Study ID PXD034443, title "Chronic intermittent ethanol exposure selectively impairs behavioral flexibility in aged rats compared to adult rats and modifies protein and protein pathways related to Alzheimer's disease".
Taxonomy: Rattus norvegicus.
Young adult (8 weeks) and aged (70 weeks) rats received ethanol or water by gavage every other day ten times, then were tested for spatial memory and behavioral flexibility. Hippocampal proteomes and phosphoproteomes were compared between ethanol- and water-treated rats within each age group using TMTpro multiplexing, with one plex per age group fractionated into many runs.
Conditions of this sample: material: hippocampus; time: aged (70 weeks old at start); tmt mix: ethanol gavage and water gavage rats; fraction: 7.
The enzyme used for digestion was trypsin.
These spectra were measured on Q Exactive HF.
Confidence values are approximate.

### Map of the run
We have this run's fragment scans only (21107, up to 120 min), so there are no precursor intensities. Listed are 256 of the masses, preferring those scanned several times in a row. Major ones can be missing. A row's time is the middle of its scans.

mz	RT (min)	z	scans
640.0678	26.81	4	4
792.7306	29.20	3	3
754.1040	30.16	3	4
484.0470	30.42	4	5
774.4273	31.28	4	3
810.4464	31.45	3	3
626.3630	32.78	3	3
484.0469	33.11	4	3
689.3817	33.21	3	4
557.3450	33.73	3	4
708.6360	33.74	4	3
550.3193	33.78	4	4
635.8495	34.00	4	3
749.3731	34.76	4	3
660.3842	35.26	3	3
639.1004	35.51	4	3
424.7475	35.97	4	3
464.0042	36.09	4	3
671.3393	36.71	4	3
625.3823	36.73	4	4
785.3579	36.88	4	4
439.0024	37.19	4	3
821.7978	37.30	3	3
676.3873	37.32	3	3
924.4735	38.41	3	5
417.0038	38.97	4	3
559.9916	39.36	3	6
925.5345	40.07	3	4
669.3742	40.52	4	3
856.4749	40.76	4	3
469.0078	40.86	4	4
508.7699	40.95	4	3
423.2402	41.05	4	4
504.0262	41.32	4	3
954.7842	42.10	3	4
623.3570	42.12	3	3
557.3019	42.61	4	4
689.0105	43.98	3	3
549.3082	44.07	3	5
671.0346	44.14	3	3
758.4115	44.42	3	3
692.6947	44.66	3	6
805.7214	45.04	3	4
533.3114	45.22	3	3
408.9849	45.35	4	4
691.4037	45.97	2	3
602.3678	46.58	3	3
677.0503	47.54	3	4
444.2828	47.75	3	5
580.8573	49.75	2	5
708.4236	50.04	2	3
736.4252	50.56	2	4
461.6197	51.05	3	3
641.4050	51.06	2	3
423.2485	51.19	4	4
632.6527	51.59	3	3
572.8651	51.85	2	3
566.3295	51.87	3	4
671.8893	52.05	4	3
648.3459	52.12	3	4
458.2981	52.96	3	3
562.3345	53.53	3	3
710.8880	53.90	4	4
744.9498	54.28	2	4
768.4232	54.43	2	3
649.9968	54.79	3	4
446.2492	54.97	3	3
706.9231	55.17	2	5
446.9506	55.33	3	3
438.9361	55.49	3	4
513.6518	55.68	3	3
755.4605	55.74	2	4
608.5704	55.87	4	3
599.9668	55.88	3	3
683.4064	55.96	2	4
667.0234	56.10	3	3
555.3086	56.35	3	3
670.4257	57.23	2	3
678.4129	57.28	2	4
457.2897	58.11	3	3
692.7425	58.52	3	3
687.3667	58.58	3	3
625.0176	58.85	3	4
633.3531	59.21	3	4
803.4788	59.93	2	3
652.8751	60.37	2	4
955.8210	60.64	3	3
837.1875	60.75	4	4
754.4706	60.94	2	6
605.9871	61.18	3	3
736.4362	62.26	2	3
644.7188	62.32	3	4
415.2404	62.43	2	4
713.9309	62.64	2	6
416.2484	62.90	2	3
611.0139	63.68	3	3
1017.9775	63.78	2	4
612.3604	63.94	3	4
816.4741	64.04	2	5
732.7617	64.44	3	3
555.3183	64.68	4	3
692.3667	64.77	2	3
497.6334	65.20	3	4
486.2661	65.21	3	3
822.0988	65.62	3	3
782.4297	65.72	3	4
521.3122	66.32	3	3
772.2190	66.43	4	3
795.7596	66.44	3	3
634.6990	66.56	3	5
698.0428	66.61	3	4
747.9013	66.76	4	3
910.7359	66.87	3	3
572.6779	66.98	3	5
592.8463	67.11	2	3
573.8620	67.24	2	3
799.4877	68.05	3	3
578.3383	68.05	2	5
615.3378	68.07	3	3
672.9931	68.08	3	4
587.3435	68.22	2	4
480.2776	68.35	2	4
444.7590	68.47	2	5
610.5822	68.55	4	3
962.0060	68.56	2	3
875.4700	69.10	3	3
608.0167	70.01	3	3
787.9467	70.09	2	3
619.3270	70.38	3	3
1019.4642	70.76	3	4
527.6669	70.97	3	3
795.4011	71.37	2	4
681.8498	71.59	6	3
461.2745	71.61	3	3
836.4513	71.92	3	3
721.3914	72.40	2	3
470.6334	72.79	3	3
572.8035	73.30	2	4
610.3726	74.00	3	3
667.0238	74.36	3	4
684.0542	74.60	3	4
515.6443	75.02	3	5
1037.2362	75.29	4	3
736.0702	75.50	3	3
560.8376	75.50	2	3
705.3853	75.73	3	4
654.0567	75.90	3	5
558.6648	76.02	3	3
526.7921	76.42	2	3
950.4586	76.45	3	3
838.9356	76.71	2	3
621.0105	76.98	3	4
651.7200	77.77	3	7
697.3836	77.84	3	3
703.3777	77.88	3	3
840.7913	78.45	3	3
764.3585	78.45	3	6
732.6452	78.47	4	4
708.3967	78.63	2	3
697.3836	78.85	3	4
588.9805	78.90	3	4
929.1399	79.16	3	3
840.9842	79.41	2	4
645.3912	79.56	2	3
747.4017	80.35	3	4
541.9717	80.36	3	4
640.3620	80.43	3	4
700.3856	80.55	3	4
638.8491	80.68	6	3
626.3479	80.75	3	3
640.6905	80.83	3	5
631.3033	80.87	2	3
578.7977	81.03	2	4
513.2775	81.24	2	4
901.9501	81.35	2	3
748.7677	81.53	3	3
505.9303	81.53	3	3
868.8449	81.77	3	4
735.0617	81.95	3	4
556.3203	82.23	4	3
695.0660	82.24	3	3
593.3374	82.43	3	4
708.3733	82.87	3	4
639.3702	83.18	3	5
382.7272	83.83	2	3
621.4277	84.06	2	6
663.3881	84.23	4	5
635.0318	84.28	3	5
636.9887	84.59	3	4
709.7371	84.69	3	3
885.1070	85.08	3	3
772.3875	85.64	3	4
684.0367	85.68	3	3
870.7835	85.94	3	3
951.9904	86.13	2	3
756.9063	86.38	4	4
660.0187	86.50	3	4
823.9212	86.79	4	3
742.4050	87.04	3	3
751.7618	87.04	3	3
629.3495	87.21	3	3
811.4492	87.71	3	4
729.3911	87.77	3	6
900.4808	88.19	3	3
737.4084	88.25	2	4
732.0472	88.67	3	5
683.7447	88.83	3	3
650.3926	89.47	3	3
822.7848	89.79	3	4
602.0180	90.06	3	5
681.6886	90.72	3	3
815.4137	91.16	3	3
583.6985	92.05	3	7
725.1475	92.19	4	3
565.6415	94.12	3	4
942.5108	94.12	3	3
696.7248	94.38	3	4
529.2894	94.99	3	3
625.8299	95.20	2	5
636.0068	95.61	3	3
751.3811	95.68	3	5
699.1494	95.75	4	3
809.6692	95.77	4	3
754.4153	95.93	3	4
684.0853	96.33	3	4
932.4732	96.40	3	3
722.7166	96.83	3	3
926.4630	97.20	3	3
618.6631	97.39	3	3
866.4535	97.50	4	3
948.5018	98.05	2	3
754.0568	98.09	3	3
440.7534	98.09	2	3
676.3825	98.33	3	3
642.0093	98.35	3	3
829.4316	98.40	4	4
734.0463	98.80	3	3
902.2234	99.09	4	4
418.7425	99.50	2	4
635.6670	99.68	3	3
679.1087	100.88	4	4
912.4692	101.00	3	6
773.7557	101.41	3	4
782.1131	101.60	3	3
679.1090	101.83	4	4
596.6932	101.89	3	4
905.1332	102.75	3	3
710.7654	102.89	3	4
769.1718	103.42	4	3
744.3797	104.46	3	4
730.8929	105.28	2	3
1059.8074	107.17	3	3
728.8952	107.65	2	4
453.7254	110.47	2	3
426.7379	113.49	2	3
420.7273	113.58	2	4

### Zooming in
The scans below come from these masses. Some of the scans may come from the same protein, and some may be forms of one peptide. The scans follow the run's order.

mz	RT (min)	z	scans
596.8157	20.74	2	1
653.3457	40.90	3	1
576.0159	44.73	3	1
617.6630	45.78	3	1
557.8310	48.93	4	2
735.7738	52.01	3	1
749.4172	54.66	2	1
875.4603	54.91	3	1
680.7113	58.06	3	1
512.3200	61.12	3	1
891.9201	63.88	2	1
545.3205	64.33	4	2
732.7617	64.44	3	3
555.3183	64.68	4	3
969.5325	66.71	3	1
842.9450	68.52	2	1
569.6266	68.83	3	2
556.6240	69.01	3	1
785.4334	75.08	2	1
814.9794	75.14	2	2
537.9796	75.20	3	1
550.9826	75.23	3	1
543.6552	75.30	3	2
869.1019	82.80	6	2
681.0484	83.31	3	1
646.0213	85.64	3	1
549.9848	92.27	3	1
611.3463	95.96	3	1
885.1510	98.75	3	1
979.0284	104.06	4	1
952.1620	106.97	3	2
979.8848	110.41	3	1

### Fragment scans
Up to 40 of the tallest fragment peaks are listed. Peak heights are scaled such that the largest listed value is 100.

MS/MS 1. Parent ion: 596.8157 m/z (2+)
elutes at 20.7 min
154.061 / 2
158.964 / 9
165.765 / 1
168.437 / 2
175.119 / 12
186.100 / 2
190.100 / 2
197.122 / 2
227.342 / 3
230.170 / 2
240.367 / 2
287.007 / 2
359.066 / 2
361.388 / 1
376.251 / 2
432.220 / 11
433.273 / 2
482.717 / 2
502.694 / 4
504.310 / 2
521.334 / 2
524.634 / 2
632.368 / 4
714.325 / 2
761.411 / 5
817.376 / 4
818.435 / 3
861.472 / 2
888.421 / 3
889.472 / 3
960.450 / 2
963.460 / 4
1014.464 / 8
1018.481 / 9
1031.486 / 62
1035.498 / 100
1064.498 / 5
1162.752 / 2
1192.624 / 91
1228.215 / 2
Peptide call: [+304.2071]-AGAQEGAER
Certainty: good, 90%
Protein: Apolipoprotein E (Apoe, P02650)
Assignments:
175.12 y(1)
432.22 y(4)
817.38 y(8)
376.25 b(1)
433.27 b(2)
504.31 b(3)
632.37 b(4)
761.41 b(5)
818.44 b(6)
889.47 b(7)
861.47 a(7)
1192.62 prec

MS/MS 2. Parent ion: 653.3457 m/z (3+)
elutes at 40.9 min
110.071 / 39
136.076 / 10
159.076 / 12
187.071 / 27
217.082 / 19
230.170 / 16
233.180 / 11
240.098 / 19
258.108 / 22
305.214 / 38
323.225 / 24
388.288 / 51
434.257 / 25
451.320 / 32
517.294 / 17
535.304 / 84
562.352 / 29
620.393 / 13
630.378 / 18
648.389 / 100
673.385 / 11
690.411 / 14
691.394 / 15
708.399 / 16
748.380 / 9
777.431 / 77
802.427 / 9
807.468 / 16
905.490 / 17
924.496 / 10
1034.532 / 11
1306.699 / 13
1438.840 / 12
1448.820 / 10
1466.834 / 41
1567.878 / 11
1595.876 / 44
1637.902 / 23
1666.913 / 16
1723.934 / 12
Peptide call: [+304.2071]-ETIEQEK[+304.2071]Q[+0.9840]AGES
Certainty: firm, 98%
Protein: Thymosin beta-4 (Tmsb4x, P62329)
Assignments:
924.50 y(6)
434.26 b(1)
535.30 b(2)
648.39 b(3)
777.43 b(4)
905.49 b(5)
1034.53 b(6)
1466.83 b(7)
1595.88 b(8)
1666.91 b(9)
1723.93 b(10)
217.08 y(2)-H2O
517.29 b(2)-H2O
630.38 b(3)-H2O
1448.82 b(7)-H2O
620.39 a(3)
1438.84 a(7)
1567.88 a(8)
159.08 internal-GE-CO
187.07 internal-GE
240.10 internal-EQ-H2O
258.11 internal-EQ
562.35 internal-EK[+304.2071]
673.39 internal-EK[+304.2071]Q[+0.9840]-H2O
690.41 internal-QEK[+304.2071]
691.39 internal-EK[+304.2071]Q[+0.9840]
305.21 cleaved tag

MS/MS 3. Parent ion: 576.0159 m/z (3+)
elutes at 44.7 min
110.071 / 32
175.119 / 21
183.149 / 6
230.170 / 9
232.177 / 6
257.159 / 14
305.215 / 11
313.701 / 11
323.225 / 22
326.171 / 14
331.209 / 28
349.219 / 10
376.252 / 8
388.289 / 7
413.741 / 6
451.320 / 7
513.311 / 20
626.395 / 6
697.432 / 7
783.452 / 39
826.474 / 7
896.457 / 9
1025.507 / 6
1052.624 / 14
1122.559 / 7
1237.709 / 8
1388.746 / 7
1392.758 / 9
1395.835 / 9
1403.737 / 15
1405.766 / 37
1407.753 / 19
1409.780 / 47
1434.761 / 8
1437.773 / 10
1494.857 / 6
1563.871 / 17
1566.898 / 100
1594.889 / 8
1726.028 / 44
Peptide call: [+304.2071]-SITLK[+304.2071]EDGVR
Certainty: speculative, 25%
Other contenders: something unlisted [fair, 75%]
Protein: Solute carrier family 25 member 3 (Slc25a3, P16036), if the peptide is right
Assignments:
175.12 y(1)
331.21 y(3)
1395.84 b(7)
257.16 y(2)-NH3
1726.03 prec
305.22 cleaved tag

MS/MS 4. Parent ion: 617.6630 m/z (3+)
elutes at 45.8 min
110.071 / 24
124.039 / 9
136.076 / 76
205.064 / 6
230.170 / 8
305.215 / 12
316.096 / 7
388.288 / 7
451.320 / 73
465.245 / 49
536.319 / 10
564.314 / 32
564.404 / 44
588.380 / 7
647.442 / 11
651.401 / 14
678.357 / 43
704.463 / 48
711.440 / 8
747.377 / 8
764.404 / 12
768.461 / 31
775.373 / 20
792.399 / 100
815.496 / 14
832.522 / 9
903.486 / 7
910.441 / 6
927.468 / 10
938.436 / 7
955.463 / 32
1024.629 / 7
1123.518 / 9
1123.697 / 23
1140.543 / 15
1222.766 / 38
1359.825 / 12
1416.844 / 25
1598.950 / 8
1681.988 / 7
Peptide call: [+304.2071]-C[+57.0215]VNNYQGM[+15.9949]LK[+304.2071]
Certainty: firm, 99%
Protein: TIP41-like protein (Tiprl, A2VCX1)
Assignments:
451.32 y(1)
564.40 y(2)
711.44 y(3)
768.46 y(4)
465.25 b(1)
564.31 b(2)
678.36 b(3)
792.40 b(4)
955.46 b(5)
1140.54 b(7)
647.44 y(3)-CH4SO
704.46 y(4)-CH4SO
832.52 y(5)-CH4SO
775.37 b(4)-NH3
938.44 b(5)-NH3
1123.52 b(7)-NH3
536.32 a(2)
764.40 a(4)
927.47 a(5)
205.06 internal-GM[+15.9949]
136.08 imm(Y)
305.22 cleaved tag

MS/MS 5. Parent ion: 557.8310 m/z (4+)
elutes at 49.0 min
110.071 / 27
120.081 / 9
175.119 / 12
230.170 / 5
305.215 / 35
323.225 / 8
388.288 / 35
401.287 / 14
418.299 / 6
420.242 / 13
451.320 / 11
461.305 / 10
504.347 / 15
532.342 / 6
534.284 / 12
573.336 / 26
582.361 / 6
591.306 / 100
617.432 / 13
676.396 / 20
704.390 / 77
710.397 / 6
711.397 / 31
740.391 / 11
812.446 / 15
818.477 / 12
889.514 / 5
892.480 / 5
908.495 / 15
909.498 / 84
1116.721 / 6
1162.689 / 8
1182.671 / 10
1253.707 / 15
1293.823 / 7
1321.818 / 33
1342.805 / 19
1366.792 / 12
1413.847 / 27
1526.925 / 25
Peptide call: [+304.2071]-DNGLLAK[+304.2071]PTHGDIIR
Certainty: firm, 99%
Protein: Ornithine aminotransferase, mitochondrial (Oat, P04182)
Assignments:
175.12 y(1)
401.29 y(3)
573.34 y(5)
710.40 y(6)
908.50 y(8)
420.24 b(1)
534.28 b(2)
591.31 b(3)
704.39 b(4)
676.40 a(4)
617.43 internal-LAK[+304.2071]
110.07 imm(H)
305.22 cleaved tag

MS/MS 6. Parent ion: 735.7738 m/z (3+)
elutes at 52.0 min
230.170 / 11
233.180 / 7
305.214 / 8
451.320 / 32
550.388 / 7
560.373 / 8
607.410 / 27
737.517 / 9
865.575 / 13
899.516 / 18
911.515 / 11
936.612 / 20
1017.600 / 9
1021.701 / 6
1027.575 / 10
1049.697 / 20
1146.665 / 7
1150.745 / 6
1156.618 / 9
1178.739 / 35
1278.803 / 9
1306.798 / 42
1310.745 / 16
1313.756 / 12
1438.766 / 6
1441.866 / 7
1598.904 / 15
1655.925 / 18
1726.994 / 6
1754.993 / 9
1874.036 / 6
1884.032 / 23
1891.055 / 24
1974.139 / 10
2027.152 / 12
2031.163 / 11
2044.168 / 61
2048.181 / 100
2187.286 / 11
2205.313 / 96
Peptide call: [+304.2071]-K[+304.2071]QALEQYEGVK[+304.2071]
Certainty: firm, 99%
Protein: Switching B-cell complex subunit SWAP70 (Swap70, D3ZRE7)
Assignments:
451.32 y(1)
550.39 y(2)
607.41 y(3)
899.52 y(5)
1027.58 y(6)
1156.62 y(7)
737.52 b(1)
865.58 b(2)
936.61 b(3)
1049.70 b(4)
1178.74 b(5)
1306.80 b(6)
1598.90 b(8)
1655.93 b(9)
1754.99 b(10)
1021.70 a(4)
1150.75 a(5)
1278.80 a(6)
1726.99 a(10)
2205.31 prec
305.21 cleaved tag

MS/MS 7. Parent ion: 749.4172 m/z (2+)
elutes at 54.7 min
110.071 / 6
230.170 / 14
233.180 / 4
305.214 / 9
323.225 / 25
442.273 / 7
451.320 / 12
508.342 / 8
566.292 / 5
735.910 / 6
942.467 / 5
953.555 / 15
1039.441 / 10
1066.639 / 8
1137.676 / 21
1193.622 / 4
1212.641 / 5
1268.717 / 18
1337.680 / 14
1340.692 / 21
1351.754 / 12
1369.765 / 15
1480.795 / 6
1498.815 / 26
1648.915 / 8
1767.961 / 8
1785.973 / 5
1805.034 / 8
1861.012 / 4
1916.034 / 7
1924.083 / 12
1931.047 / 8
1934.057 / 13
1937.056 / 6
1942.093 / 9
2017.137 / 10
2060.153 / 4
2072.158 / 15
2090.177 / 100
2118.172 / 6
Peptide call: [+304.2071]-MYGEYVK[+304.2071]
Certainty: tentative, 60%
Other contenders: something unlisted [tentative, 40%]
Protein: FYVE, RhoGEF and PH domain-containing protein 4 (Fgd4, O88387), if the peptide is right
Assignments:
451.32 y(1)
305.21 cleaved tag

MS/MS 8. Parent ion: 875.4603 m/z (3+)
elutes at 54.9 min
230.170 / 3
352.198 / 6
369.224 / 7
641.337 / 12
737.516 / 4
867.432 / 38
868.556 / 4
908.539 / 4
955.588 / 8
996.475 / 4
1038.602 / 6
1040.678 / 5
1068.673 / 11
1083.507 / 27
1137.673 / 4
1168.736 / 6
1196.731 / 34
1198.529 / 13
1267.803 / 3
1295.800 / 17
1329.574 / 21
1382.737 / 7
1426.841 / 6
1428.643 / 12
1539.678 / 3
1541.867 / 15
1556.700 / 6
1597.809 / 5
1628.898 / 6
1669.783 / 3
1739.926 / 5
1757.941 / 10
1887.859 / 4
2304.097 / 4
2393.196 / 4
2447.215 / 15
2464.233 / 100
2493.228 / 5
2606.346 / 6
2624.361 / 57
Peptide call: [+304.2071]-K[+304.2071]MSLQVMDSEPEGQSPPR
Certainty: firm, 99%
Protein: Phospholipid phosphatase-related protein type 4 (Plppr4, Q7TMB7)
Assignments:
369.22 y(3)
641.34 y(6)
867.43 y(8)
996.48 y(9)
1083.51 y(10)
1198.53 y(11)
1329.57 y(12)
1428.64 y(13)
1556.70 y(14)
1669.78 y(15)
1887.86 y(17)
737.52 b(1)
868.56 b(2)
955.59 b(3)
1068.67 b(4)
1196.73 b(5)
1295.80 b(6)
1426.84 b(7)
1541.87 b(8)
1628.90 b(9)
1757.94 b(10)
352.20 y(3)-NH3
1539.68 y(14)-NH3
1739.93 b(10)-H2O
1040.68 a(4)
1168.74 a(5)
1267.80 a(6)
2624.36 prec

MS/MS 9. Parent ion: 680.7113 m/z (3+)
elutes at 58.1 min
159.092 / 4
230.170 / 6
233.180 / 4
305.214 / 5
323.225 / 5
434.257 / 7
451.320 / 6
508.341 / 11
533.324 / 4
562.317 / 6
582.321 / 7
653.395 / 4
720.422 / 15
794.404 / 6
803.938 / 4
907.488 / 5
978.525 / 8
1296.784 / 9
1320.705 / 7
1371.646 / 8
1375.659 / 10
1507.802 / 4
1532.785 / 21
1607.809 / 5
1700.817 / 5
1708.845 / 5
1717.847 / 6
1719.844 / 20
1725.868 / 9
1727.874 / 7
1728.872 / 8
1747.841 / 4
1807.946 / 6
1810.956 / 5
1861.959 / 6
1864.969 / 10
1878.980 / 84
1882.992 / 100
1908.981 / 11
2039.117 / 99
Peptide call: [+304.2071]-EVTC[+57.0215]LAWRPDGK[+304.2071]
Certainty: firm, 99%
Protein: Anaphase-promoting complex subunit 4 (Anapc4, A0ABK0LM14)
Assignments:
451.32 y(1)
508.34 y(2)
720.42 y(4)
1507.80 y(10)
803.94 y(11)²⁺
434.26 b(1)
533.32 b(2)
794.40 b(4)
907.49 b(5)
978.53 b(6)
1320.71 b(8)
1532.79 b(10)
159.09 imm(W)
305.21 cleaved tag

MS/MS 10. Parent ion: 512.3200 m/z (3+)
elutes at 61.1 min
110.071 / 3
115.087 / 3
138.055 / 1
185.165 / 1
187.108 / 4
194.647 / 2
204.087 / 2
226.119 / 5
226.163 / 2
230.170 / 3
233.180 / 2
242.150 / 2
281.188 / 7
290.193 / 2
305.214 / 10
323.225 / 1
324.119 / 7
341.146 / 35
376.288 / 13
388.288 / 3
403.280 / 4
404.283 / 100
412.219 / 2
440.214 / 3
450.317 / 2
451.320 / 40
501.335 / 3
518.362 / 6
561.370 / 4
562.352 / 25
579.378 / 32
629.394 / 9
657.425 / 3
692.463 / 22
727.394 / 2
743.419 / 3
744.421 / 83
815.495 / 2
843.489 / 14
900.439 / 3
Peptide call: [+304.2071]-VPQDVLQK[+304.2071]
Certainty: firm, 99%
Protein: Selenide, water dikinase 1 (Sephs1, A6JLZ9)
Assignments:
451.32 y(1)
226.16 y(1)²⁺
579.38 y(2)
290.19 y(2)²⁺
692.46 y(3)
404.28 b(1)
501.34 b(2)
629.39 b(3)
744.42 b(4)
843.49 b(5)
561.37 y(2)-H2O
562.35 y(2)-NH3
727.39 b(4)-NH3
376.29 a(1)
815.50 a(5)
226.12 internal-PQ
242.15 internal-LQ
341.15 internal-PQD
440.21 internal-PQDV
305.21 cleaved tag

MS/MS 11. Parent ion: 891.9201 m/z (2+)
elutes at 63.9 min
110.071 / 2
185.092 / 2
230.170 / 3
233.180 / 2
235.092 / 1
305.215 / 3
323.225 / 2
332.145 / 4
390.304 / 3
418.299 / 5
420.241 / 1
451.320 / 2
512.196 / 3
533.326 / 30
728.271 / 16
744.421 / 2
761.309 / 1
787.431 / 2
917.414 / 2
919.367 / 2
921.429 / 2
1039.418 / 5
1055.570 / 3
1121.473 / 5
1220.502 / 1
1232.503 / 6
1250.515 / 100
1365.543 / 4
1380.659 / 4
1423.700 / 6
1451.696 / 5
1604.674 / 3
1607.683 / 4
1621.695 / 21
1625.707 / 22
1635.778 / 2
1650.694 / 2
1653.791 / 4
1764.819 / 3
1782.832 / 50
Peptide call: [+304.2071]-IDPNPVDSESAPSE, carrying a sodium ion in place of a proton (+21.982 Da) at an undetermined site
Certainty: good, 90%
Protein: TIP41-like protein (Tiprl, A2VCX1)
Assignments:
235.09 y(2)
332.15 y(3)
728.27 y(7)
1039.42 y(10)
1250.52 y(12)
1365.54 y(13)
418.30 b(1)
533.33 b(2)
744.42 b(4)
1055.57 b(7)
1380.66 b(10)
1451.70 b(11)
1635.78 b(13)
1232.50 y(12)-H2O
390.30 a(1)
1423.70 a(11)
1782.83 prec
185.09 internal-PS
305.22 cleaved tag

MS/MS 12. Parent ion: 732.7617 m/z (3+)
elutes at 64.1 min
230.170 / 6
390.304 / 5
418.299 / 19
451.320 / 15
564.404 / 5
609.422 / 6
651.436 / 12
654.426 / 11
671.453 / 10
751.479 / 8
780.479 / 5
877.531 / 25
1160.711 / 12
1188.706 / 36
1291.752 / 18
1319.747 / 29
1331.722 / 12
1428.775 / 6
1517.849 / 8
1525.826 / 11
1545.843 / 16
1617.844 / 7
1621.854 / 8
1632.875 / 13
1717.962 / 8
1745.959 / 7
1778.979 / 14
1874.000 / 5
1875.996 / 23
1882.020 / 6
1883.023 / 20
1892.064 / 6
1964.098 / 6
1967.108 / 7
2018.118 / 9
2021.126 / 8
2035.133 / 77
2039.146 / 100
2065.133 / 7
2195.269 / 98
Peptide call: [+304.2071]-LPRPPPPEMPESLK[+304.2071]
Certainty: firm, 99%
Protein: Solute carrier family 25 member 3 (Slc25a3, P16036)
Assignments:
451.32 y(1)
564.40 y(2)
651.44 y(3)
780.48 y(4)
877.53 y(5)
1331.72 y(9)
1428.78 y(10)
1525.83 y(11)
1778.98 y(13)
418.30 b(1)
671.45 b(3)
1188.71 b(8)
1319.75 b(9)
1545.84 b(11)
1632.88 b(12)
1745.96 b(13)
654.43 b(3)-NH3
751.48 b(4)-NH3
390.30 a(1)
1160.71 a(8)
1291.75 a(9)
1517.85 a(11)
1717.96 a(13)

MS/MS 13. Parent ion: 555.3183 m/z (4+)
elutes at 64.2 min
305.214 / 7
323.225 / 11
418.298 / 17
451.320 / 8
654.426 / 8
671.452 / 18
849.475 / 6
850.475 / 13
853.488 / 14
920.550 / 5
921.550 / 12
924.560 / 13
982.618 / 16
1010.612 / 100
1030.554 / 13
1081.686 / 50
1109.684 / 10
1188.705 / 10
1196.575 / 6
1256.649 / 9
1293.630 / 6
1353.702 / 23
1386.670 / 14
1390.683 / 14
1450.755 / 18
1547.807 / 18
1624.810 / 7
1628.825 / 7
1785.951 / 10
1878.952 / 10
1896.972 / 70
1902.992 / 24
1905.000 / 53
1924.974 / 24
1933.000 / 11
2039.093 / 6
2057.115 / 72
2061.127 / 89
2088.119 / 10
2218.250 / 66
Relative to scan 12, this peptide measures about 21.98 Da heavier. Recurring here: scan 12's b(1), b(3), b(8) and y(1). Moved by the same mass: scan 12's y(9) to 1353.70, y(10) to 1450.76, y(11) to 1547.81.
Peptide call: [+304.2071]-LPRPPPPEMPESLK[+304.2071] and a sodium ion in place of a proton (+21.982 Da), position not fixed by the fragments
Certainty: good, 90%
Protein: Solute carrier family 25 member 3 (Slc25a3, P16036)
Assignments:
451.32 y(1)
1030.55 y(6)
1256.65 y(8)
1353.70 y(9)
1450.76 y(10)
1547.81 y(11)
418.30 b(1)
671.45 b(3)
1188.71 b(8)
654.43 b(3)-NH3
2218.25 prec
305.21 cleaved tag

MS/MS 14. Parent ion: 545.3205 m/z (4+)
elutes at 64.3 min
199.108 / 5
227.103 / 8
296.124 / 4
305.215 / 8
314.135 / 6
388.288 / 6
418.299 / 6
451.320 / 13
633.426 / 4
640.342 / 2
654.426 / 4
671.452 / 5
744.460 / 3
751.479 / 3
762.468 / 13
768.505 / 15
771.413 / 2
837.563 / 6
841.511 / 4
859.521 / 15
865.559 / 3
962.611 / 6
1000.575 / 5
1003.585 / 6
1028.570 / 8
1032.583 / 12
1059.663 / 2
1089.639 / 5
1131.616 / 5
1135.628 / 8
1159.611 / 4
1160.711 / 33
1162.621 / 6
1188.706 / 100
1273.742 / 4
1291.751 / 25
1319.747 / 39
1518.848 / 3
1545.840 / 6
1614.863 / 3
Compared with scan 12, the neutral mass is about 18.01 Da lighter. Shared peaks include that scan's b(1), b(3), b(8), b(9), b(11) and y(1). Moved by the same mass: scan 12's b(12) to 1614.86, y(3) to 633.43, y(4) to 762.47, y(5) to 859.52.
Peptide call: [+304.2071]-LPRPPPPEMPES[-18.0106]LK[+304.2071]
Certainty: good, 85%
Other contenders: something unlisted [speculative, 15%]
Protein: Solute carrier family 25 member 3 (Slc25a3, P16036)
Assignments:
451.32 y(1)
633.43 y(3)
762.47 y(4)
859.52 y(5)
418.30 b(1)
671.45 b(3)
768.51 b(4)
865.56 b(5)
962.61 b(6)
1059.66 b(7)
1188.71 b(8)
1319.75 b(9)
1545.84 b(11)
1614.86 b(12)
744.46 y(4)-H2O
841.51 y(5)-H2O
654.43 b(3)-NH3
751.48 b(4)-NH3
837.56 a(5)
1160.71 a(8)
1291.75 a(9)
1089.64 prec²⁺
199.11 internal-PE-CO
227.10 internal-PE
296.12 internal-PES[-18.0106]
305.22 cleaved tag

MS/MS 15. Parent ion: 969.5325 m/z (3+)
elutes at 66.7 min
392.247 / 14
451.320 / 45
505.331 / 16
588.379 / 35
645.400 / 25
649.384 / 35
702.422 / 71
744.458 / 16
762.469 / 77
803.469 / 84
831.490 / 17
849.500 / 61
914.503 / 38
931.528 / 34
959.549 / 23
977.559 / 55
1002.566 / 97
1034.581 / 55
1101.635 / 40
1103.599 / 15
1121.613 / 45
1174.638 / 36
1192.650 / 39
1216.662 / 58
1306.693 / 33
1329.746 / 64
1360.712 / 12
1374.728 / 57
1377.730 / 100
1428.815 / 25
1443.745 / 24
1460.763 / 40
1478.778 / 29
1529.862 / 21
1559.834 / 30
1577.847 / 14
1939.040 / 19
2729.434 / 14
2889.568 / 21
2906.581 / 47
Peptide call: [+304.2071]-SLGSLSQGSANATVLDVAQTGGHK[+304.2071]
Certainty: firm, 99%
Protein: Rap guanine nucleotide exchange factor 2 (Rapgef2, F1M386)
Assignments:
451.32 y(1)
588.38 y(2)
645.40 y(3)
702.42 y(4)
803.47 y(5)
931.53 y(6)
1002.57 y(7)
1101.64 y(8)
1216.66 y(9)
1329.75 y(10)
1428.82 y(11)
1529.86 y(12)
392.25 b(1)
505.33 b(2)
649.38 b(4)
762.47 b(5)
849.50 b(6)
977.56 b(7)
1034.58 b(8)
1121.61 b(9)
1192.65 b(10)
1306.69 b(11)
1377.73 b(12)
1478.78 b(13)
1577.85 b(14)
914.50 y(6)-NH3
744.46 b(5)-H2O
831.49 b(6)-H2O
959.55 b(7)-H2O
1103.60 b(9)-H2O
1174.64 b(10)-H2O
1360.71 b(12)-NH3
1460.76 b(13)-H2O
1559.83 b(14)-H2O
2906.58 prec

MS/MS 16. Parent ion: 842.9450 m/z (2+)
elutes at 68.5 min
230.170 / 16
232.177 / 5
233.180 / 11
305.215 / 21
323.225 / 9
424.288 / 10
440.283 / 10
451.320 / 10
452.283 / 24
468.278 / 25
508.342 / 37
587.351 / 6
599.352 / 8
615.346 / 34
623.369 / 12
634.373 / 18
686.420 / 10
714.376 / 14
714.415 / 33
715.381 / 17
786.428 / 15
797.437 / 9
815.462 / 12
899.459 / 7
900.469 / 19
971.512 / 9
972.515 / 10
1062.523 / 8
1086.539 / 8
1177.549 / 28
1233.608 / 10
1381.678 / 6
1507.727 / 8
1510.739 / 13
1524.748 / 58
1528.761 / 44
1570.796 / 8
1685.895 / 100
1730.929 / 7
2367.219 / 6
Peptide call: [+304.2071]-FFDANYDGK[+304.2071]
Certainty: firm, 99%
Protein: Microtubule-associated protein RP/EB family member 3 (Mapre3, Q5XIT1) (or a close relative)
Assignments:
451.32 y(1)
508.34 y(2)
623.37 y(3)
786.43 y(4)
900.47 y(5)
971.51 y(6)
1086.54 y(7)
1233.61 y(8)
452.28 b(1)
599.35 b(2)
714.38 b(3)
899.46 b(5)
1062.52 b(6)
1177.55 b(7)
424.29 a(1)
305.22 cleaved tag
972.52 y(6) M+1

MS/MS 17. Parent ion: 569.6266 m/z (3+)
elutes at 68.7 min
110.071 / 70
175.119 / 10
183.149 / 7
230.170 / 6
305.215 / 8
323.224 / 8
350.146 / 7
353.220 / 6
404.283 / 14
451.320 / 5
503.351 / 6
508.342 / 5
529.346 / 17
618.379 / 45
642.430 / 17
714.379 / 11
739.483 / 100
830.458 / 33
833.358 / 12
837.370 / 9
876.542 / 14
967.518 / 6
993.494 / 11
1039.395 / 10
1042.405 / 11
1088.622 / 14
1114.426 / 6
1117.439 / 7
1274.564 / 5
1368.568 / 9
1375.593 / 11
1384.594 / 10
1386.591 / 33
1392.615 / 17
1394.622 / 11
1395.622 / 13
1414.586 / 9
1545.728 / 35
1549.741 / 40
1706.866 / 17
Peptide call: [+304.2071]-FFDANYDGK[+304.2071] plus a sodium ion in place of a proton (+21.982 Da), site not determined
Certainty: speculative, 30%
Other contenders: something unlisted [fair, 70%]
Protein: Microtubule-associated protein RP/EB family member 3 (Mapre3, Q5XIT1) (or a close relative), if the peptide is right
Assignments:
451.32 y(1)
508.34 y(2)
993.49 y(6)
714.38 b(3)
1706.87 prec
305.22 cleaved tag

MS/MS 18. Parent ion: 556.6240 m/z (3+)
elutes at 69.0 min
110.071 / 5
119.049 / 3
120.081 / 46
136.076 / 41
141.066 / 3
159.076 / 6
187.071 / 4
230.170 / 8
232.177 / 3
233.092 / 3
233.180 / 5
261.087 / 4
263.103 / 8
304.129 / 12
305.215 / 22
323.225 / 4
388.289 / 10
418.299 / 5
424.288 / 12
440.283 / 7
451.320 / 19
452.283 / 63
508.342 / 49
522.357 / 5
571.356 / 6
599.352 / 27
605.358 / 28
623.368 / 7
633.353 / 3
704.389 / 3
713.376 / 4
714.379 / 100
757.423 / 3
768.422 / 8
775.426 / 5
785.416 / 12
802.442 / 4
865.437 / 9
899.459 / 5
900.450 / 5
Relative to scan 16, this peptide measures about 17.03 Da lighter. The peaks in common include that scan's b(1), b(2), b(3), y(1), y(2) and y(3).
Peptide call: [+304.2071]-FFDAN[-17.0265]YDGK[+304.2071]
Certainty: tentative, 60%
Other contenders: something unlisted [tentative, 40%]
Protein: Microtubule-associated protein RP/EB family member 3 (Mapre3, Q5XIT1) (or a close relative), if the peptide is right
Assignments:
451.32 y(1)
508.34 y(2)
623.37 y(3)
452.28 b(1)
599.35 b(2)
714.38 b(3)
785.42 b(4)
605.36 y(3)-H2O
768.42 y(4)-H2O
865.44 y(5)-H2O
424.29 a(1)
571.36 a(2)
757.42 a(4)
159.08 internal-DA-CO
187.07 internal-DA
233.09 internal-N[-17.0265]Y-CO
261.09 internal-N[-17.0265]Y
263.10 internal-FD
120.08 imm(F)
136.08 imm(Y)
305.22 cleaved tag

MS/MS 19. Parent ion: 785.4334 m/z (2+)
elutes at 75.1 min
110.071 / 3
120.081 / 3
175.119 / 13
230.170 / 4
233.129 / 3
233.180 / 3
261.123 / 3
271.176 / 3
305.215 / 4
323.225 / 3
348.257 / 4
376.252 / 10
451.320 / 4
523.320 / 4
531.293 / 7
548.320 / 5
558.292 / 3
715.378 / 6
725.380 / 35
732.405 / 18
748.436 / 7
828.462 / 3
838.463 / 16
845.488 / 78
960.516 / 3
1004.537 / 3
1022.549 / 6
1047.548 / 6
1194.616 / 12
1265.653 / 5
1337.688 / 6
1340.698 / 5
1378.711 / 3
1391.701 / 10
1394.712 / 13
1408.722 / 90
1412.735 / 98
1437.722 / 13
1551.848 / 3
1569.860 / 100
Peptide call: [+304.2071]-AFSDIPSPYLR
Certainty: firm, 99%
Protein: Gfo/Idh/MocA-like oxidoreductase domain containing 1 (Gfod1, A0ABK0L8X2)
Assignments:
175.12 y(1)
548.32 y(4)
732.41 y(6)
845.49 y(7)
960.52 y(8)
1047.55 y(9)
1194.62 y(10)
376.25 b(1)
523.32 b(2)
725.38 b(4)
838.46 b(5)
1022.55 b(7)
271.18 y(2)-NH3
531.29 y(4)-NH3
715.38 y(6)-NH3
828.46 y(7)-NH3
1004.54 b(7)-H2O
348.26 a(1)
1569.86 prec
558.29 internal-PSPYL
120.08 imm(F)
305.22 cleaved tag

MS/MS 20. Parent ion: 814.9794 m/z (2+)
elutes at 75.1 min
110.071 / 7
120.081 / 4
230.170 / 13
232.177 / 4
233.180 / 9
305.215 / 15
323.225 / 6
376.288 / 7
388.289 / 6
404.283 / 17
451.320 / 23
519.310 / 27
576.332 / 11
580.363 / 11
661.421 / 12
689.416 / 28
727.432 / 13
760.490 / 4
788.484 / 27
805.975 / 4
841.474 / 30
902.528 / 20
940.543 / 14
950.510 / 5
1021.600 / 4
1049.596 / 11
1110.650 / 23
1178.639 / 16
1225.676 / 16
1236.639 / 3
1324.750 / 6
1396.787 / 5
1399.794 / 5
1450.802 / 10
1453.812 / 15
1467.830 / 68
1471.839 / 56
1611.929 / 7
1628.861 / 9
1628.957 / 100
Peptide call: [+304.2071]-VDGLVNFEK[+304.2071]
Certainty: firm, 99%
Protein: Rap guanine nucleotide exchange factor 2 (Rapgef2, F1M386)
Assignments:
451.32 y(1)
580.36 y(2)
727.43 y(3)
841.47 y(4)
940.54 y(5)
1110.65 y(7)
1225.68 y(8)
404.28 b(1)
519.31 b(2)
576.33 b(3)
689.42 b(4)
788.48 b(5)
902.53 b(6)
1049.60 b(7)
1178.64 b(8)
376.29 a(1)
661.42 a(4)
760.49 a(5)
1021.60 a(7)
805.98 prec-H2O²⁺
1628.96 prec
120.08 imm(F)
305.22 cleaved tag

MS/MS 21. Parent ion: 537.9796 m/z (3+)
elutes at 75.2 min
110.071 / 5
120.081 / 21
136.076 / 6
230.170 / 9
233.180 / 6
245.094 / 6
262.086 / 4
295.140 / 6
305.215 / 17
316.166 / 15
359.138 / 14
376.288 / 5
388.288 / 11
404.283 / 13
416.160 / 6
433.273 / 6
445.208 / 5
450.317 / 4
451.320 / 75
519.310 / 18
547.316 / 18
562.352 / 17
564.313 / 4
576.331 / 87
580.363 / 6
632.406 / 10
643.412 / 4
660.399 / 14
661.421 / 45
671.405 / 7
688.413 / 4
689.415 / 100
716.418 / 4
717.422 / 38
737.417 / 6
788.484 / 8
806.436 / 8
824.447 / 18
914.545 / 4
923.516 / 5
Compared with scan 20, the neutral mass is about 17.03 Da lighter. Shared peaks include that scan's b(1), b(2), b(3), b(4), b(5), y(1) and y(2). Shifted by that mass: scan 20's y(4) to 824.45, y(5) to 923.52.
Peptide call: [+304.2071]-VDGLVN[-17.0265]FEK[+304.2071]
Certainty: fair, 75%
Other contenders: something unlisted [speculative, 25%]
Protein: Rap guanine nucleotide exchange factor 2 (Rapgef2, F1M386), if the peptide is right
Assignments:
451.32 y(1)
580.36 y(2)
824.45 y(4)
923.52 y(5)
547.32 y(7)²⁺
404.28 b(1)
519.31 b(2)
576.33 b(3)
689.42 b(4)
788.48 b(5)
562.35 y(2)-H2O
806.44 y(4)-H2O
671.41 b(4)-H2O
376.29 a(1)
661.42 a(4)
245.09 internal-N[-17.0265]F
120.08 imm(F)
305.22 cleaved tag

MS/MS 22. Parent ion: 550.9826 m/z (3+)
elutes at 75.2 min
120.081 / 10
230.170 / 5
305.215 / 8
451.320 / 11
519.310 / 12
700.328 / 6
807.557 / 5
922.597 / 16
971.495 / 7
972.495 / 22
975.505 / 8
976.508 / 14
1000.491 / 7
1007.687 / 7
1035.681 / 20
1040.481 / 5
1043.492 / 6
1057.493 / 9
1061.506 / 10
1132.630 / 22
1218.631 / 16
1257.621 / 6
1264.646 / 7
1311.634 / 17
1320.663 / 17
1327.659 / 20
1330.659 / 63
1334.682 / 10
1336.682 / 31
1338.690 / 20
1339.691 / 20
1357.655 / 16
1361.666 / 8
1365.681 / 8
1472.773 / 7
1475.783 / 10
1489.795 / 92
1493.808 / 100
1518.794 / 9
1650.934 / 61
Peptide call: unknown

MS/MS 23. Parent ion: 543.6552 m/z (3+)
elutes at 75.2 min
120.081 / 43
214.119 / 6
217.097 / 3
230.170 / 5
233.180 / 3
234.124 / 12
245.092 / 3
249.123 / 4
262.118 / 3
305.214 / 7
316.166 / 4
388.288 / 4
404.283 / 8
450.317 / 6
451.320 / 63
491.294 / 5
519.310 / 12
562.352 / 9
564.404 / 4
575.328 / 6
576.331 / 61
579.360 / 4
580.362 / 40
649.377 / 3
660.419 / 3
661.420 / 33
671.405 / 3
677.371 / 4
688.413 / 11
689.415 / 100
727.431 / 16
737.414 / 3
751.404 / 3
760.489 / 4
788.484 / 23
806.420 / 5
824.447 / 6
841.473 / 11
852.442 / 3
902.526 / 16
The same neutral mass as scan 20, in a different charge state and at about the same time. Recurring here: scan 20's b(3), b(4), b(5), b(6), y(1), y(2), y(3) and y(4).
Peptide call: [+304.2071]-VDGLVNFEK[+304.2071]
Certainty: firm, 99%
Protein: Rap guanine nucleotide exchange factor 2 (Rapgef2, F1M386)
Assignments:
451.32 y(1)
580.36 y(2)
727.43 y(3)
841.47 y(4)
404.28 b(1)
519.31 b(2)
576.33 b(3)
689.42 b(4)
788.48 b(5)
902.53 b(6)
562.35 y(2)-H2O
824.45 y(4)-NH3
671.41 b(4)-H2O
661.42 a(4)
760.49 a(5)
214.12 internal-VN
234.12 internal-NF-CO
262.12 internal-NF
120.08 imm(F)
305.21 cleaved tag

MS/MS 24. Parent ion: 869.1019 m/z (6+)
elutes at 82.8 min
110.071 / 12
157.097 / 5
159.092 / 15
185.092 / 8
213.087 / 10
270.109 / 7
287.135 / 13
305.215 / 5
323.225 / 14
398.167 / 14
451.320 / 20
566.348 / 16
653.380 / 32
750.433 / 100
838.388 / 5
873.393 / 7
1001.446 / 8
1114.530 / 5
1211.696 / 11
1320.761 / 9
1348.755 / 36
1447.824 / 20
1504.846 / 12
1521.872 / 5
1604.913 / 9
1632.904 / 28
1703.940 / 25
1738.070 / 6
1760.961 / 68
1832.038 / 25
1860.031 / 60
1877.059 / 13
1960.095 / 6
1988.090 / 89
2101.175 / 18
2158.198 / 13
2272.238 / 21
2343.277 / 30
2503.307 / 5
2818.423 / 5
Peptide call: no reliable match

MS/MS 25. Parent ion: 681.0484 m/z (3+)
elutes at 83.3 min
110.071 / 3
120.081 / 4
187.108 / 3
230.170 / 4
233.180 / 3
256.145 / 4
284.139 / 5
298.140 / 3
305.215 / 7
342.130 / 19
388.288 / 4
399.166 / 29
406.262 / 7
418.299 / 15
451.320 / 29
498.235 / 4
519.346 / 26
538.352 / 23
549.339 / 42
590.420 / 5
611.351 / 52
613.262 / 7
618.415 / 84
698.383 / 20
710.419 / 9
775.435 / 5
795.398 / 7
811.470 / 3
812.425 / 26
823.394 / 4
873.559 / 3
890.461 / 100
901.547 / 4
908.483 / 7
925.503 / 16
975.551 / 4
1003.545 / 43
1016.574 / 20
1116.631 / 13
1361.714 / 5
Peptide call: [+304.2071]-IMPEDIIINC[+57.0215]SK[+304.2071]
Certainty: firm, 99%
Protein: DNA topoisomerase 1 (Top1, Q9WUL0)
Assignments:
451.32 y(1)
538.35 y(2)
698.38 y(3)
812.43 y(4)
925.50 y(5)
418.30 b(1)
549.34 b(2)
775.44 b(4)
890.46 b(5)
1003.55 b(6)
1116.63 b(7)
795.40 y(4)-NH3
908.48 y(5)-NH3
975.55 a(6)
342.13 internal-PED
305.22 cleaved tag

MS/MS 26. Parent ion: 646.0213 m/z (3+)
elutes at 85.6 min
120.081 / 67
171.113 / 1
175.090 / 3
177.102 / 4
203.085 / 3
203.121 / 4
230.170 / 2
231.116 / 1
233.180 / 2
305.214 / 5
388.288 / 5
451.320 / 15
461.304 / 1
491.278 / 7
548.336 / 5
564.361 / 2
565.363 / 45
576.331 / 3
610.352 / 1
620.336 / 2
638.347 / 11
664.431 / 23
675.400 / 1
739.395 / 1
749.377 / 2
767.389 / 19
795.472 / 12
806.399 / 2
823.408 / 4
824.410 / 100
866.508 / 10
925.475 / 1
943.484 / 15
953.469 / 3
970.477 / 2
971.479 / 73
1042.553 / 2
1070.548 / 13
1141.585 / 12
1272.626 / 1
Peptide call: [+304.2071]-GEFEGFVAMVNK[+304.2071]
Certainty: firm, 99%
Protein: Dipeptidyl peptidase 3 (Dpp3, O55096)
Assignments:
451.32 y(1)
565.36 y(2)
664.43 y(3)
795.47 y(4)
866.51 y(5)
491.28 b(2)
638.35 b(3)
767.39 b(4)
824.41 b(5)
971.48 b(6)
1070.55 b(7)
1141.59 b(8)
1272.63 b(9)
548.34 y(2)-NH3
620.34 b(3)-H2O
749.38 b(4)-H2O
806.40 b(5)-H2O
953.47 b(6)-H2O
610.35 a(3)
739.40 a(4)
943.48 a(6)
1042.55 a(7)
171.11 internal-VA
175.09 internal-AM-CO
203.09 internal-AM
203.12 internal-MV-CO
231.12 internal-MV
120.08 imm(F)
305.21 cleaved tag

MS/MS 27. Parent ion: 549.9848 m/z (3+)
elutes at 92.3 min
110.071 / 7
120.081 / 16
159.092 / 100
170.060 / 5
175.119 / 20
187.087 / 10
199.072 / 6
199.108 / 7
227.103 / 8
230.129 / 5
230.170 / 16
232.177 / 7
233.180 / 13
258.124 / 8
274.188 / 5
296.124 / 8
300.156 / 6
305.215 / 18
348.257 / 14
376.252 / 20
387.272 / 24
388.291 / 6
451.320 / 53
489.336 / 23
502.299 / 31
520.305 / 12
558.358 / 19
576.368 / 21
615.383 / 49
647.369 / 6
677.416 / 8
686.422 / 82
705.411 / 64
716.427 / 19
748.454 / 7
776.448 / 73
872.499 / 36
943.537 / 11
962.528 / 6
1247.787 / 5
Peptide call: [+304.2071]-ALSEAWALDLVR
Certainty: firm, 99%
Protein: Adenylyltransferase and sulfurtransferase MOCS3 (Mocs3, A0ABK0L1R3)
Assignments:
175.12 y(1)
274.19 y(2)
387.27 y(3)
502.30 y(4)
615.38 y(5)
686.42 y(6)
872.50 y(7)
943.54 y(8)
376.25 b(1)
489.34 b(2)
576.37 b(3)
705.41 b(4)
776.45 b(5)
962.53 b(6)
558.36 b(3)-H2O
348.26 a(1)
677.42 a(4)
748.45 a(5)
230.13 internal-AW-CO
258.12 internal-AW
300.16 internal-ALD
159.09 imm(W)
305.22 cleaved tag

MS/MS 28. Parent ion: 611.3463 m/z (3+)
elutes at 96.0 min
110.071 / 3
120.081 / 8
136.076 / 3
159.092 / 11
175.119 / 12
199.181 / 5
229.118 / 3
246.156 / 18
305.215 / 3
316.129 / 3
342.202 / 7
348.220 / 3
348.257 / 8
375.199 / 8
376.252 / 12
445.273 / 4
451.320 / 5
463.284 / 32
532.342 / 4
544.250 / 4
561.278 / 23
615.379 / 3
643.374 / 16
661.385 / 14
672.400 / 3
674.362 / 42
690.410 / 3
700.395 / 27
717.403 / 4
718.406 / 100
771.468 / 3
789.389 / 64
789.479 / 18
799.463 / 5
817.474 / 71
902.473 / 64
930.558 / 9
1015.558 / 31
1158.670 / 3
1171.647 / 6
Peptide call: [+304.2071]-ASPTGVILDLWEAR
Certainty: firm, 99%
Protein: Netrin receptor UNC5B (Unc5b, O08722)
Assignments:
175.12 y(1)
246.16 y(2)
375.20 y(3)
561.28 y(4)
674.36 y(5)
789.39 y(6)
902.47 y(7)
1015.56 y(8)
1171.65 y(10)
376.25 b(1)
463.28 b(2)
661.39 b(4)
718.41 b(5)
817.47 b(6)
930.56 b(7)
1158.67 b(9)
544.25 y(4)-NH3
445.27 b(2)-H2O
643.37 b(4)-H2O
700.40 b(5)-H2O
799.46 b(6)-H2O
348.26 a(1)
532.34 a(3)
690.41 a(5)
789.48 a(6)
229.12 internal-LD
316.13 internal-WE
342.20 internal-ILD
159.09 imm(W)
305.22 cleaved tag

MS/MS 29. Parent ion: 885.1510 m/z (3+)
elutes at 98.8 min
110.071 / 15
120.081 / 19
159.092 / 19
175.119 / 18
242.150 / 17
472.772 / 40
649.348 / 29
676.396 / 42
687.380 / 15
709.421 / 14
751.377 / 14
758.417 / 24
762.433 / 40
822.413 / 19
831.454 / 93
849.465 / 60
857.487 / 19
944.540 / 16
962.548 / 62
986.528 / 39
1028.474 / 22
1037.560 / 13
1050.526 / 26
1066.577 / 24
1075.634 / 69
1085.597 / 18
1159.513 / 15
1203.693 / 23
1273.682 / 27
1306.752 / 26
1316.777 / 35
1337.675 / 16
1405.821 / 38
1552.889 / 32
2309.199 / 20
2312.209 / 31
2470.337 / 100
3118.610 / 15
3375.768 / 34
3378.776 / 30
Peptide call: [+304.2071]-ESQISLLQLSTVEVATQLSM[+15.9949]R
Certainty: firm, 99%
Protein: Rap guanine nucleotide exchange factor 2 (Rapgef2, F1M386)
Assignments:
175.12 y(1)
751.38 y(6)
822.41 y(7)
1050.53 y(9)
1337.68 y(12)
649.35 b(3)
762.43 b(4)
849.47 b(5)
962.55 b(6)
1075.63 b(7)
1203.69 b(8)
1316.78 b(9)
687.38 y(6)-CH4SO
758.42 y(7)-CH4SO
857.49 y(8)-CH4SO
986.53 y(9)-CH4SO
1085.60 y(10)-CH4SO
1273.68 y(12)-CH4SO
831.45 b(5)-H2O
944.54 b(6)-H2O
242.15 internal-QI

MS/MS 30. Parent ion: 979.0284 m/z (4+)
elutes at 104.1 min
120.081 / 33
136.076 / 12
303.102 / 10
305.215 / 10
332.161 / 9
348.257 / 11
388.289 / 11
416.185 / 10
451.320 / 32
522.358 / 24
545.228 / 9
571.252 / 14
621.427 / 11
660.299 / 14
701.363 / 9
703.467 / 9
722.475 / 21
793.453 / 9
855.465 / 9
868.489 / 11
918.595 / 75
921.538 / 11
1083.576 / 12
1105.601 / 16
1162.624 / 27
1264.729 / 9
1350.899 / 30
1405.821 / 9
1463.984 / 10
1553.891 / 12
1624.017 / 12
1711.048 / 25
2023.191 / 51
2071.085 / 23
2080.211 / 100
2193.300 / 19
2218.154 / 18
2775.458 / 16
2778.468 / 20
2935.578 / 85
Peptide call: [+42.0106]-ASPFSGALQLTDLDDFIGPSQSC[+57.0215]IK[+304.2071]PVTVAK[+304.2071]
Certainty: good, 90%
Protein: Cytosolic iron-sulfur assembly component 3 (Ciao3, Q5BK18)
Assignments:
451.32 y(1)
522.36 y(2)
621.43 y(3)
722.48 y(4)
918.60 y(6)
1350.90 y(7)
1463.98 y(8)
1624.02 y(9)
1711.05 y(10)
2023.19 y(13)
2080.21 y(14)
2193.30 y(15)
660.30 b(7)
571.25 b(6)-H2O
332.16 internal-SPF
793.45 internal-SC[+57.0215]IK[+304.2071]
120.08 imm(F)
305.22 cleaved tag

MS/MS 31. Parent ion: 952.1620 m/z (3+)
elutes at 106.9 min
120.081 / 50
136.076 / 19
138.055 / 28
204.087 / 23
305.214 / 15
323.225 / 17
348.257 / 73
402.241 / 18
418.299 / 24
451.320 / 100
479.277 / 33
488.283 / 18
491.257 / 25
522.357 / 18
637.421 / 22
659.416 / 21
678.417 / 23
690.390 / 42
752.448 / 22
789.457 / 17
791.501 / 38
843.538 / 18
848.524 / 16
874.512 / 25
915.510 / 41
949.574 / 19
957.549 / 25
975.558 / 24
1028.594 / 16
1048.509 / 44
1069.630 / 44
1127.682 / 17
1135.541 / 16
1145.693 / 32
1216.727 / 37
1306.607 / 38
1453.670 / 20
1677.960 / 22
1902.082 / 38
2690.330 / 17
Peptide call: unassigned

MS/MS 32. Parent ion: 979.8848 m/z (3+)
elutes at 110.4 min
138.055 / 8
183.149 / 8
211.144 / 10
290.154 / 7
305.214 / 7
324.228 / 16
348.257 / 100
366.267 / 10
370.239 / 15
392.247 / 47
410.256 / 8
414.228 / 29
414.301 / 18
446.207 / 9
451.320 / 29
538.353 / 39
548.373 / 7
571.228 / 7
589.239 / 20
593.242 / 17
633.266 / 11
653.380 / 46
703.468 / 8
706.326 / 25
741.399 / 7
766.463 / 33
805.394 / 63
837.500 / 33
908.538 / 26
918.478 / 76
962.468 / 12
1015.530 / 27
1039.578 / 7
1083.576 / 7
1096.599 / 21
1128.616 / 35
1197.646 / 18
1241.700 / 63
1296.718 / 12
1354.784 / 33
Peptide call: no reliable match

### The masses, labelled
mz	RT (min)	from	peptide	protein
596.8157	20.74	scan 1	[+304.2071]-AGAQEGAER	Apoe
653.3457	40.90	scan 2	[+304.2071]-ETIEQEK[+304.2071]Q[+0.9840]AGES	Tmsb4x
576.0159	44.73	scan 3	[+304.2071]-SITLK[+304.2071]EDGVR (only a guess)	Slc25a3, if the peptide is right
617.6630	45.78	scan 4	[+304.2071]-C[+57.0215]VNNYQGM[+15.9949]LK[+304.2071]	Tiprl
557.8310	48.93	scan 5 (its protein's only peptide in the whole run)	[+304.2071]-DNGLLAK[+304.2071]PTHGDIIR	Oat (rests on one peptide)
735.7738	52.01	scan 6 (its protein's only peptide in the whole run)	[+304.2071]-K[+304.2071]QALEQYEGVK[+304.2071]	Swap70 (rests on one peptide)
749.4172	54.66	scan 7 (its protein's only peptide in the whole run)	[+304.2071]-MYGEYVK[+304.2071] (uncertain)	Fgd4, if the peptide is right (rests on one peptide)
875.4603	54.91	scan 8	[+304.2071]-K[+304.2071]MSLQVMDSEPEGQSPPR	Plppr4
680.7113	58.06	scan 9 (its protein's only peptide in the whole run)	[+304.2071]-EVTC[+57.0215]LAWRPDGK[+304.2071]	Anapc4 (rests on one peptide)
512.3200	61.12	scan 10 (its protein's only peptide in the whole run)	[+304.2071]-VPQDVLQK[+304.2071]	Sephs1 (rests on one peptide)
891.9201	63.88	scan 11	[+304.2071]-IDPNPVDSESAPSE plus a sodium ion in place of a proton (+21.982 Da), site not determined	Tiprl
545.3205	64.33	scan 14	[+304.2071]-LPRPPPPEMPES[-18.0106]LK[+304.2071]	Slc25a3
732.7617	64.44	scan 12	[+304.2071]-LPRPPPPEMPESLK[+304.2071]	Slc25a3
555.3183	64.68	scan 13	[+304.2071]-LPRPPPPEMPESLK[+304.2071] and a sodium ion in place of a proton (+21.982 Da), position not fixed by the fragments	Slc25a3
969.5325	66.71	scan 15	[+304.2071]-SLGSLSQGSANATVLDVAQTGGHK[+304.2071]	Rapgef2
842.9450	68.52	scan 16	[+304.2071]-FFDANYDGK[+304.2071]	Mapre3 (or a close relative)
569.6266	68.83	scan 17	[+304.2071]-FFDANYDGK[+304.2071] with a sodium ion in place of a proton (+21.982 Da); the site is not settled (only a guess)	Mapre3 (or a close relative), if the peptide is right
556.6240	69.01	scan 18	[+304.2071]-FFDAN[-17.0265]YDGK[+304.2071] (uncertain)	Mapre3 (or a close relative), if the peptide is right
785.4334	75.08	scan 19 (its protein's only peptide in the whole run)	[+304.2071]-AFSDIPSPYLR	Gfod1 (rests on one peptide)
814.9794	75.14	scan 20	[+304.2071]-VDGLVNFEK[+304.2071]	Rapgef2
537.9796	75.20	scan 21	[+304.2071]-VDGLVN[-17.0265]FEK[+304.2071] (uncertain)	Rapgef2, if the peptide is right
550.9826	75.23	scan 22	not assigned	-
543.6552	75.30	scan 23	[+304.2071]-VDGLVNFEK[+304.2071]	Rapgef2
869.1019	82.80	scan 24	not assigned	-
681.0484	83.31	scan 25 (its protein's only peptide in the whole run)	[+304.2071]-IMPEDIIINC[+57.0215]SK[+304.2071]	Top1 (rests on one peptide)
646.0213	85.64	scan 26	[+304.2071]-GEFEGFVAMVNK[+304.2071]	Dpp3
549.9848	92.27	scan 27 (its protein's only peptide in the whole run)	[+304.2071]-ALSEAWALDLVR	Mocs3 (rests on one peptide)
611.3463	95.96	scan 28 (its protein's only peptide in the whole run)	[+304.2071]-ASPTGVILDLWEAR	Unc5b (rests on one peptide)
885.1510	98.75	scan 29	[+304.2071]-ESQISLLQLSTVEVATQLSM[+15.9949]R	Rapgef2
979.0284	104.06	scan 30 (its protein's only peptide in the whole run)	[+42.0106]-ASPFSGALQLTDLDDFIGPSQSC[+57.0215]IK[+304.2071]PVTVAK[+304.2071]	Ciao3 (rests on one peptide)
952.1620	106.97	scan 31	not assigned	-
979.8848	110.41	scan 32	not assigned	-

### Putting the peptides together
- Scans 4 and 11: 2 peptides of TIP41-like protein (Tiprl, A2VCX1). These scans cover residues 75-84 and 258-271 of its 271 residues.
- Scans 15, 20, 23 and 29: 3 peptides of Rap guanine nucleotide exchange factor 2 (Rapgef2, F1M386). These scans cover residues 708-728, 888-896 and 930-953 of its 1496 residues. Scan 21 may belong here too.